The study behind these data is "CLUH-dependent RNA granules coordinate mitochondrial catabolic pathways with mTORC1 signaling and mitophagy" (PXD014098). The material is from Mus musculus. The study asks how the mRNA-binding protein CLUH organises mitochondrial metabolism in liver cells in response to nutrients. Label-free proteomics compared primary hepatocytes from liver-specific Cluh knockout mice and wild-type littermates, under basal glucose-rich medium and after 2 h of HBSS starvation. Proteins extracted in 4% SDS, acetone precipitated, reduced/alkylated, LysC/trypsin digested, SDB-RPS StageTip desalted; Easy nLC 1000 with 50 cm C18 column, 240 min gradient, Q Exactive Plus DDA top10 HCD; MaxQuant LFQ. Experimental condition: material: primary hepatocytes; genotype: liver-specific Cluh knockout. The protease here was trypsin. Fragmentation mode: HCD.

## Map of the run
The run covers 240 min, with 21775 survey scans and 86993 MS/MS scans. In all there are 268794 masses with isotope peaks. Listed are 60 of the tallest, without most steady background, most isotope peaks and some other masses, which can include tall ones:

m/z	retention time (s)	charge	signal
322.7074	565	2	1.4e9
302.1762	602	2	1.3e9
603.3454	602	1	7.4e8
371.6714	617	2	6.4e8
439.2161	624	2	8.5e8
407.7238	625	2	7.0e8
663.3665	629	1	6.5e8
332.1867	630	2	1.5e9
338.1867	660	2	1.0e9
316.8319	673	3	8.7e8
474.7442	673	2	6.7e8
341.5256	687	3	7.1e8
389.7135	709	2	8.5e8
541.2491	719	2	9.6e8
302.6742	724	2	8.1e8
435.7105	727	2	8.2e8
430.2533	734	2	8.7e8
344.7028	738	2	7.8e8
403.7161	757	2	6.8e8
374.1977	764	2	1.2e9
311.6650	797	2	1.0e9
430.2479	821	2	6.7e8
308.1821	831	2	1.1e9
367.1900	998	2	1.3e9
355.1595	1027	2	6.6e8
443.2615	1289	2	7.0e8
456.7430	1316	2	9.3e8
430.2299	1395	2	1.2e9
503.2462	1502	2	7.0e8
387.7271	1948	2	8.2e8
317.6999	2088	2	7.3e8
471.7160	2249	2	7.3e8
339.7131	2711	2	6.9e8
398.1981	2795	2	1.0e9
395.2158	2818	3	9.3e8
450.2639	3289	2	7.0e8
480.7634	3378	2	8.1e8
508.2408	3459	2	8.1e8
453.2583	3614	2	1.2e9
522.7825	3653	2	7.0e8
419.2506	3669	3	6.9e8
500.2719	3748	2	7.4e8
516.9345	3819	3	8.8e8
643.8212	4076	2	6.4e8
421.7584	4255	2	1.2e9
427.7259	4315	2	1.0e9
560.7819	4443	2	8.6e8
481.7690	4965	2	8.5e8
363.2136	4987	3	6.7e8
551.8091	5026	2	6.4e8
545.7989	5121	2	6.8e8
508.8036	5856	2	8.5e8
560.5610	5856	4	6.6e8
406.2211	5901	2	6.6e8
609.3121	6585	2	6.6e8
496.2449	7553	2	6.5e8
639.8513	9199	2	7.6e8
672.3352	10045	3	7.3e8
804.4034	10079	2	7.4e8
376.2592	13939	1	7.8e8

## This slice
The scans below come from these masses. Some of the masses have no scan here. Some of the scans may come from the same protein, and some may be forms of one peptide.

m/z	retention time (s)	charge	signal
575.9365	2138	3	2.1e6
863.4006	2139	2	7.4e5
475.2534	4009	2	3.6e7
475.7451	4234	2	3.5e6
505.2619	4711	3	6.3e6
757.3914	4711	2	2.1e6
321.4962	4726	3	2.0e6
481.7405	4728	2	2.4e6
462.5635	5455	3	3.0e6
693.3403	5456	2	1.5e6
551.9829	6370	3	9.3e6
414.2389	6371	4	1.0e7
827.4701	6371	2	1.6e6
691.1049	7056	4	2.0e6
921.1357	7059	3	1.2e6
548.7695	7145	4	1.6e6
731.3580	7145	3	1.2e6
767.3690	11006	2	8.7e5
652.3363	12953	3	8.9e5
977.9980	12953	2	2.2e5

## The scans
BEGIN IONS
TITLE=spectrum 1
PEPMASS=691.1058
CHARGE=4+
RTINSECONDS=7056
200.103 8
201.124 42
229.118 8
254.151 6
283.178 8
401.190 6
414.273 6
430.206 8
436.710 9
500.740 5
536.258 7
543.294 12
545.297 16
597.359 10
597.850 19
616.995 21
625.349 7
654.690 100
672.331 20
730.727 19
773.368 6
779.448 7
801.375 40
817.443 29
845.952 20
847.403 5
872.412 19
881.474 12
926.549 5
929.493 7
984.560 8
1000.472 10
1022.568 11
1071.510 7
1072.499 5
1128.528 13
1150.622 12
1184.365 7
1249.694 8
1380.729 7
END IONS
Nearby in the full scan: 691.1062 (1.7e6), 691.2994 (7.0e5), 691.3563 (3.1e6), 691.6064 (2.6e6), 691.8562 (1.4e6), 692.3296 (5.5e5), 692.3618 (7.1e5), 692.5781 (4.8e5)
Peak annotations: 201.124 is internal DL-28 | 801.375 is b7 | 817.443 is y16(2+) | 845.952 is y17(2+) | 672.331 is b6 | 872.412 is b8 | 545.297 is y16(3+) | 1128.528 is b11 | 543.294 is b5 | 1150.622 is y11 | 881.474 is y18(2+) | 1022.568 is y10 | 1000.472 is b9 | 436.710 is b8(2+) | 229.118 is internal DL | 430.206 is b4 | 200.103 is internal AQ | 1249.694 is y12 | 1071.510 is b10 | 536.258 is b10(2+) | 1380.729 is y13 | 625.349 is y12(2+) | 779.448 is y7 | 414.273 is y4 | 401.190 is b7(2+) | 254.151 is internal PGV | 500.740 is b9(2+)
Top hit: RTGDLEEAQAGPGVMVQSGVHVEGPLK (confidence 0.99)
Source protein: ATP-binding cassette sub-family D member 1 (Abcd1, P48410)

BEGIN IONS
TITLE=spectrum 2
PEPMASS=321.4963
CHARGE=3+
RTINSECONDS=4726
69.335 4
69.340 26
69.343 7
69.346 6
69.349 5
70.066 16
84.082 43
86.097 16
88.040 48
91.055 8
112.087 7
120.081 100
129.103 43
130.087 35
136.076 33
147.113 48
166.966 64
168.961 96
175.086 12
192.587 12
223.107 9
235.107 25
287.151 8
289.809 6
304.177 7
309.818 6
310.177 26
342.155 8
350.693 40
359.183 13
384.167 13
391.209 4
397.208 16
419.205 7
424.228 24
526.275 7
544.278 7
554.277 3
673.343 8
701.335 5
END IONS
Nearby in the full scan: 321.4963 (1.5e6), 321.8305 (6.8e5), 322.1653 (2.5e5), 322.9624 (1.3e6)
Peak annotations: 120.081 is immonium F | 147.113 is y1 | 88.040 is a1 | 129.103 is y1-18 | 84.082 is immonium K-17 | 350.693 is y5(2+) | 130.087 is y1-17 | 136.076 is immonium Y | 310.177 is y2 | 235.107 is a2 | 424.228 is y6(2+) | 397.208 is y3 | 544.278 is y4 | 419.205 is b3 | 112.087 is immonium R-17 | 304.177 is internal FR | 391.209 is a3 | 554.277 is internal RFSY
Top hit: DFRFSYK (confidence 0.99)
Source protein: Golgi apparatus protein 1 (Glg1, Q61543)

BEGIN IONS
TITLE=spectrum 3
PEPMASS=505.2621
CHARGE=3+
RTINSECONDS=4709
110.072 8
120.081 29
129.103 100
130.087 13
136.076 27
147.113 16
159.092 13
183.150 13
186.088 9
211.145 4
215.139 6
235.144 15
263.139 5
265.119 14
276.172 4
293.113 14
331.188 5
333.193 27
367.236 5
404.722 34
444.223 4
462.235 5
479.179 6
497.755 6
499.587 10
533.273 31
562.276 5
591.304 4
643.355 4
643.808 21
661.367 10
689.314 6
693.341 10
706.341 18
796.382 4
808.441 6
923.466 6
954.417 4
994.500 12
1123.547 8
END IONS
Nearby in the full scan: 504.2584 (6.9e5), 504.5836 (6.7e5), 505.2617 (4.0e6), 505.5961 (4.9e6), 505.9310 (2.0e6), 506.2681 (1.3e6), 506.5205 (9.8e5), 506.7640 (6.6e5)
Peak annotations: 129.103 is y1-18 | 404.722 is y6(2+) | 533.273 is y4 | 120.081 is immonium F | 333.193 is y2 | 136.076 is immonium Y | 643.808 is y10(2+) | 706.341 is b6 | 147.113 is y1 | 235.144 is internal VY-28 | 293.113 is internal YE | 265.119 is internal YE-28 | 159.092 is immonium W | 130.087 is y1-17 | 994.500 is y8 | 499.587 is precursor-17(3+) | 661.367 is y5 | 693.341 is y11(2+) | 1123.547 is y9 | 808.441 is y6 | 479.179 is internal YEAD | 689.314 is b6-17 | 923.466 is y7 | 497.755 is y8(2+) | 331.188 is y5(2+) | 263.139 is internal VY | 562.276 is y9(2+) | 462.235 is y3 | 211.145 is b2-17 | 444.223 is y3-18 | 276.172 is internal FK | 643.355 is y5-18
Top hit: KVYEADFKAEWK (confidence 0.99)
Source protein: Transcription factor A, mitochondrial (Tfam, P40630)

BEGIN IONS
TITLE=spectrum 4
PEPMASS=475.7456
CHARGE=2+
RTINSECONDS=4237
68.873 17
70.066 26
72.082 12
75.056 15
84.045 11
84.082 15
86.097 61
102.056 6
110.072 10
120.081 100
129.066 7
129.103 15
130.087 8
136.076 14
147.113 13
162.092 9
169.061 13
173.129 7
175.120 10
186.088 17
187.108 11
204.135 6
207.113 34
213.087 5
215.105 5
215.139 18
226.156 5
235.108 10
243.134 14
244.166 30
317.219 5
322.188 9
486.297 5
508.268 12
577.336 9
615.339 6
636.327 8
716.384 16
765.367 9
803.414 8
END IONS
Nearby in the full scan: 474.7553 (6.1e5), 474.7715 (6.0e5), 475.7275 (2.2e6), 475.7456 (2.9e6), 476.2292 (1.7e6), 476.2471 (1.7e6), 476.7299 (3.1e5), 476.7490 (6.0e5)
Peak annotations: 120.081 is immonium F | 86.097 is immonium L/I | 207.113 is a2 | 244.166 is y2 | 70.066 is immonium P | 215.139 is internal Q[Deamidated]L-28 | 716.384 is y6 | 84.082 is immonium K-17 | 129.103 is y1-18 | 243.134 is internal Q[Deamidated]L | 147.113 is y1 | 84.045 is immonium E-18 | 235.108 is b2 | 130.087 is y1-17 | 803.414 is y7 | 102.056 is immonium E | 615.339 is y5 | 226.156 is y2-18 | 486.297 is y4
Top hit: FSTEQ[Deamidated]LPK (confidence 0.98)
Source protein: Transcription factor A, mitochondrial (Tfam, P40630)

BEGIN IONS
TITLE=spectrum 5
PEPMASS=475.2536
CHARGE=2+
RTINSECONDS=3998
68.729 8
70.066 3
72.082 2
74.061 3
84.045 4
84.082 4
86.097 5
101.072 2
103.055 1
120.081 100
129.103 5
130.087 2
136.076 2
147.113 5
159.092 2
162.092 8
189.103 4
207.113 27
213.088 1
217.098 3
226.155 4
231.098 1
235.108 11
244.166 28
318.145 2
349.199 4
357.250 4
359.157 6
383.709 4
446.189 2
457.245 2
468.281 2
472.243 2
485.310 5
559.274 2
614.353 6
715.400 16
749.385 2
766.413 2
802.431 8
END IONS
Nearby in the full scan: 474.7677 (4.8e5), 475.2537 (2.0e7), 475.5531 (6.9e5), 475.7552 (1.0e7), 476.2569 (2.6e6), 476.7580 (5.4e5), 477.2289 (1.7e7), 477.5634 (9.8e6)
Relative to scan 4, the neutral mass is about 0.98 Da lighter. Recurring here: that scan's b2, y1 and y2. Shifted by that mass: that scan's y4 to 485.310, y5 to 614.353, y6 to 715.400, y7 to 802.431.
Peak annotations: 120.081 is immonium F | 244.166 is y2 | 207.113 is a2 | 715.400 is y6 | 235.108 is b2 | 802.431 is y7 | 614.353 is y5 | 359.157 is internal TEQ | 147.113 is y1 | 129.103 is y1-18 | 485.310 is y4 | 86.097 is immonium L/I | 357.250 is y3 | 84.045 is immonium E-18 | 226.155 is y2-18 | 84.082 is immonium K-17 | 349.199 is y6-18(2+) | 74.061 is immonium T | 217.098 is b2-18 | 70.066 is immonium P | 472.243 is internal TEQL | 446.189 is internal STEQ | 101.072 is immonium Q | 318.145 is b3-18 | 130.087 is y1-17 | 468.281 is y4-17 | 231.098 is internal TE | 213.088 is internal TE-18
Top hit: FSTEQLPK (confidence 0.99)
Source protein: Transcription factor A, mitochondrial (Tfam, P40630)

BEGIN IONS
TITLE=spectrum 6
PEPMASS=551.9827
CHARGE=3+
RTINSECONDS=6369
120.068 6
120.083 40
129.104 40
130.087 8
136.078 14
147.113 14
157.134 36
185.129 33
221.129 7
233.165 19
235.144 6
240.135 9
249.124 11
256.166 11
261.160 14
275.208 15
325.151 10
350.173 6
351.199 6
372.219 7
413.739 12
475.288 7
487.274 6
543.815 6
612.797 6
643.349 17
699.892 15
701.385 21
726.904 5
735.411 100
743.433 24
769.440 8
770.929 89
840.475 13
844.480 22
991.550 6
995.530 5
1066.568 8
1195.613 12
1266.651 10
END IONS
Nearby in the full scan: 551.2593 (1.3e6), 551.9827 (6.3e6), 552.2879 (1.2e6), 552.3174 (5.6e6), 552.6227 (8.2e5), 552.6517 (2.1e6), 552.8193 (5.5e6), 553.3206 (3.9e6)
Peak annotations: 735.411 is y12(2+) | 770.929 is y13(2+) | 157.134 is a2 | 185.129 is b2 | 701.385 is y6 | 643.349 is y10(2+) | 699.892 is y11(2+) | 275.208 is y2 | 147.113 is y1 | 840.475 is b7 | 256.166 is b3 | 130.087 is y1-17 | 475.288 is y4 | 351.199 is y6(2+) | 726.904 is y12-17(2+)
Top hit: IAALWRELPEAEKK (confidence 0.99)
Source protein: Transcription factor A, mitochondrial (Tfam, P40630)

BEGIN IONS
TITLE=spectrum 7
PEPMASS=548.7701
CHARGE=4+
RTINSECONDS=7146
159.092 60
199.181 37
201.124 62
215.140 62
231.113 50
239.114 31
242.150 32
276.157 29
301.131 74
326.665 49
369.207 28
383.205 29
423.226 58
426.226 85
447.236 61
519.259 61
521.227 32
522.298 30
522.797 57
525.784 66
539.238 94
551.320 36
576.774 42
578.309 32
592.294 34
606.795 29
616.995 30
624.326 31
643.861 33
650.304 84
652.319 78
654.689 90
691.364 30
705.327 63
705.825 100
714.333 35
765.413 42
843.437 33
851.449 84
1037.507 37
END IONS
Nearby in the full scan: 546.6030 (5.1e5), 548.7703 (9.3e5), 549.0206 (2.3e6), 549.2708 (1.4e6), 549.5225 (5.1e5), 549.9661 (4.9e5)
Peak annotations: 705.825 is y12-17(2+) | 539.238 is b4 | 426.226 is y7(2+) | 650.304 is y11(2+) | 851.449 is y7 | 652.319 is b5 | 301.131 is b2 | 705.327 is y12-18(2+) | 447.236 is b7(2+) | 519.259 is y9(2+) | 159.092 is immonium W | 423.226 is y3 | 326.665 is b5(2+) | 576.774 is y10(2+) | 765.413 is b6 | 1037.507 is y9 | 551.320 is y4 | 714.333 is y12(2+) | 521.227 is b4-18 | 242.150 is internal LQ | 239.114 is internal HT | 624.326 is a5 | 606.795 is b10(2+) | 276.157 is y2 | 383.205 is b6(2+) | 369.207 is y5(2+)
Top hit: YHTHLLQFDGEGGWKFEK (confidence 0.99)
Source protein: ATP-binding cassette sub-family D member 1 (Abcd1, P48410)

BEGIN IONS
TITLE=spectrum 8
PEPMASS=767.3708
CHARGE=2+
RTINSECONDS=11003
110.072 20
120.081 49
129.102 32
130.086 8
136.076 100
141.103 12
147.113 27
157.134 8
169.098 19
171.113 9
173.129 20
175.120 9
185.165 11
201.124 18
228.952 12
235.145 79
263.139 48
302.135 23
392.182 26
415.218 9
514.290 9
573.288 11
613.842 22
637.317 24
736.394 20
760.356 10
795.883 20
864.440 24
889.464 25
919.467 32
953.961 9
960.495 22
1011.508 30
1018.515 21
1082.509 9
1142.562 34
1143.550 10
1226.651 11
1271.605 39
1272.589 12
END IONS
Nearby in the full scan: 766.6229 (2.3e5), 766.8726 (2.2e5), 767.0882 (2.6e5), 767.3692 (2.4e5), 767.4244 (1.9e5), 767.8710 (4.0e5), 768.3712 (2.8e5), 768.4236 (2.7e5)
Peak annotations: 136.076 is immonium Y | 235.145 is a2 | 120.081 is immonium F | 263.139 is b2 | 1271.605 is y10 | 1142.562 is y9 | 129.102 is y1-18 | 1011.508 is y8 | 147.113 is y1 | 392.182 is b3 | 637.317 is y5 | 864.440 is y7 | 736.394 is y6 | 130.086 is y1-17
Top hit: VYEMFQVFEDVK (confidence 0.99)
Source protein: ATP-binding cassette sub-family D member 1 (Abcd1, P48410)

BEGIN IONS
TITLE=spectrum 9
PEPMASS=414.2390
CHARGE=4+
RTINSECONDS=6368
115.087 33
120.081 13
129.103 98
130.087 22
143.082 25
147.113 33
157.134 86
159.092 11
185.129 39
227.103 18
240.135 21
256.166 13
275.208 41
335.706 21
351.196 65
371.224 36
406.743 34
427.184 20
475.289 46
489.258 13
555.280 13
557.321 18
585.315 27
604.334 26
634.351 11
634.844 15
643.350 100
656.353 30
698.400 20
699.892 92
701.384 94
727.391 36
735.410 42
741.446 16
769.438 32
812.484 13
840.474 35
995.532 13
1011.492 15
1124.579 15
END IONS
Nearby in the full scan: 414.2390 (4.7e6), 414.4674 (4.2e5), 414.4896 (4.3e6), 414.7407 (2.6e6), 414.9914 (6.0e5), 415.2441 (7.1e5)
Same neutral mass as scan 6, at another charge and at about the same time. Shared peaks include that scan's y1, y2, y4, y6, y6(2+), y10(2+), y11(2+) and y12(2+).
Peak annotations: 643.350 is y10(2+) | 129.103 is y1-18 | 701.384 is y6 | 699.892 is y11(2+) | 157.134 is a2 | 351.196 is y6(2+) | 475.289 is y4 | 735.410 is y12(2+) | 275.208 is y2 | 185.129 is b2 | 840.474 is b7 | 147.113 is y1 | 115.087 is internal AA-28 | 585.315 is internal LWRE | 604.334 is y5 | 143.082 is internal AA | 130.087 is y1-17 | 427.184 is internal PEAE | 227.103 is internal PE | 256.166 is b3 | 812.484 is a7 | 555.280 is internal PEAEK | 159.092 is immonium W | 634.351 is y10-18(2+)
Top hit: IAALWRELPEAEKK (confidence 0.99)
Source protein: Transcription factor A, mitochondrial (Tfam, P40630)

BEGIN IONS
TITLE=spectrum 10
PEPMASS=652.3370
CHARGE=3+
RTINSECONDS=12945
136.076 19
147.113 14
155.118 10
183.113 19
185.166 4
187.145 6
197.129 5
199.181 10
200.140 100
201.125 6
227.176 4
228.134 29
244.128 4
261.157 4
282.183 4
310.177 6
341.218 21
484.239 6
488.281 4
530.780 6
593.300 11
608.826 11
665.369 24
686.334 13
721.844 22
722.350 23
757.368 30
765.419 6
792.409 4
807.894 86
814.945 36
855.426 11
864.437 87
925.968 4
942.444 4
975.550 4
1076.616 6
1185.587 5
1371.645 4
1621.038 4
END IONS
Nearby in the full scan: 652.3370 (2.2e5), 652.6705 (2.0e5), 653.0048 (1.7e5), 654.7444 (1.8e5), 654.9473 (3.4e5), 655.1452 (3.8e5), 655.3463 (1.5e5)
Peak annotations: 200.140 is a2 | 864.437 is y16(2+) | 807.894 is y15(2+) | 757.368 is y14(2+) | 228.134 is b2 | 722.350 is y13(2+) M+1 | 721.844 is y13(2+) | 341.218 is b3 | 136.076 is immonium Y | 147.113 is y1 | 686.334 is y12(2+) | 855.426 is y16-18(2+) | 593.300 is y10(2+) | 199.181 is internal LL-28 | 310.177 is y2 | 484.239 is y4 | 1185.587 is y10 | 1371.645 is y12 | 227.176 is internal LL | 244.128 is internal TAA
Top hit: NLLTAAADATERIMSSYK (confidence 0.99)
Source protein: ATP-binding cassette sub-family D member 1 (Abcd1, P48410)

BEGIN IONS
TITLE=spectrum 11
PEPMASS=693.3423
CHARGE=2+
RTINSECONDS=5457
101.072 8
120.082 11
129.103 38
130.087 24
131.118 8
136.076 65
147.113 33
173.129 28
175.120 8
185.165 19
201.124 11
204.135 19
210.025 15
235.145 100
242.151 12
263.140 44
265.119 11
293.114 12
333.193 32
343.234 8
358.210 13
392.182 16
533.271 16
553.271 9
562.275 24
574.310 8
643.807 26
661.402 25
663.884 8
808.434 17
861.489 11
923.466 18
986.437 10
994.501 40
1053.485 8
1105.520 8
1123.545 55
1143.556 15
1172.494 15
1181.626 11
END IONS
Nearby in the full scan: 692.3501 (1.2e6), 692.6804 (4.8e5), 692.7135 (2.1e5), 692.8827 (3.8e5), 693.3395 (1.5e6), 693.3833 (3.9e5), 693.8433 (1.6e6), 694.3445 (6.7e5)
Against scan 3, this peptide measures about 128.09 Da lighter. Shared peaks include that scan's y2, y4, y6, y7, y8, y9, y9(2+) and y10(2+).
Peak annotations: 235.145 is a2 | 136.076 is immonium Y | 1123.545 is y9 | 263.140 is b2 | 994.501 is y8 | 129.103 is y1-18 | 147.113 is y1 | 333.193 is y2 | 643.807 is y10(2+) | 130.087 is y1-17 | 562.275 is y9(2+) | 923.466 is y7 | 808.434 is y6 | 533.271 is y4 | 392.182 is b3 | 293.114 is internal YE | 120.082 is immonium F | 265.119 is internal YE-28 | 553.271 is y9-18(2+) | 1053.485 is b9
Top hit: VYEADFKAEWK (confidence 0.99)
Source protein: Transcription factor A, mitochondrial (Tfam, P40630)

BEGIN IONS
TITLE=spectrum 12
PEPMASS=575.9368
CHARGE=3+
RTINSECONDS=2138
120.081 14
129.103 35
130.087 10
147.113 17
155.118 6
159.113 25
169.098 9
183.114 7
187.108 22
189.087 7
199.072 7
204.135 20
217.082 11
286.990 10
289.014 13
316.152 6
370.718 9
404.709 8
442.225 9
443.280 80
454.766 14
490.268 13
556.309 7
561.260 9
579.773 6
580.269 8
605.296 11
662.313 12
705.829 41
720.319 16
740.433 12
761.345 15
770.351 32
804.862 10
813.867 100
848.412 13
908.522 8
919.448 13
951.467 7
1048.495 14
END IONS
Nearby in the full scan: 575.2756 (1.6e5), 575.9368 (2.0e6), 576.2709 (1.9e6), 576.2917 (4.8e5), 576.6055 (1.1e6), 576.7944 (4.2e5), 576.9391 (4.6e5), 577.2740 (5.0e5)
Peak annotations: 813.867 is y15(2+) | 705.829 is y13(2+) | 129.103 is y1-18 | 770.351 is y14(2+) | 159.113 is a2 | 187.108 is b2 | 204.135 is y2 | 147.113 is y1 | 720.319 is y7 | 761.345 is y14-18(2+) | 1048.495 is y10 | 120.081 is immonium F | 919.448 is y9 | 848.412 is y8 | 490.268 is y5 | 662.313 is y12(2+) | 605.296 is y6 | 217.082 is internal SE | 130.087 is y1-17 | 804.862 is y15-18(2+) | 169.098 is b2-18 | 561.260 is b10(2+) | 580.269 is y11-17(2+) | 189.087 is internal SE-28 | 199.072 is internal SE-18 | 579.773 is y11-18(2+) | 316.152 is b3
Top hit: VSESFQEAKDDSAQGK (confidence 0.99)
Source protein: Transcription factor A, mitochondrial (Tfam, P40630)

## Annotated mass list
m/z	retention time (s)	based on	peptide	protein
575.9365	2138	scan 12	VSESFQEAKDDSAQGK	Tfam
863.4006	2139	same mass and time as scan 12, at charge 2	VSESFQEAKDDSAQGK	Tfam
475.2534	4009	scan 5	FSTEQLPK	Tfam
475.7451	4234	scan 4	FSTEQ[Deamidated]LPK	Tfam
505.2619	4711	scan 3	KVYEADFKAEWK	Tfam
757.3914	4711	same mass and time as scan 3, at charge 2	KVYEADFKAEWK	Tfam
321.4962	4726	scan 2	DFRFSYK	Glg1
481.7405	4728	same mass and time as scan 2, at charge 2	DFRFSYK	Glg1
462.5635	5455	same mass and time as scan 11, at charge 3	VYEADFKAEWK	Tfam
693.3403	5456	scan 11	VYEADFKAEWK	Tfam
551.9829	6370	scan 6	IAALWRELPEAEKK	Tfam
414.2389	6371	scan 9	IAALWRELPEAEKK	Tfam
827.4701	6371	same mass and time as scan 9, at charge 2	IAALWRELPEAEKK	Tfam
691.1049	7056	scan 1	RTGDLEEAQAGPGVMVQSGVHVEGPLK	Abcd1
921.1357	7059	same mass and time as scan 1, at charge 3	RTGDLEEAQAGPGVMVQSGVHVEGPLK	Abcd1
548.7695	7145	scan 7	YHTHLLQFDGEGGWKFEK	Abcd1
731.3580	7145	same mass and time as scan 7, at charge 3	YHTHLLQFDGEGGWKFEK	Abcd1
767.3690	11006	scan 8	VYEMFQVFEDVK	Abcd1
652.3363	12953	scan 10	NLLTAAADATERIMSSYK	Abcd1
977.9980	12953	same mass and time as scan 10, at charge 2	NLLTAAADATERIMSSYK	Abcd1

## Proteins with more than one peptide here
- Scans 1, 7, 8 and 10: 4 peptides of ATP-binding cassette sub-family D member 1 (Abcd1, P48410). These scans cover residues 390-407, 419-430, 436-462 and 666-683 of its 736 residues.
- Scans 3, 4, 5, 6, 9, 11 and 12: 5 peptides of Transcription factor A, mitochondrial (Tfam, P40630). These scans cover residues 59-66, 83-107 and 165-180 of its 243 residues.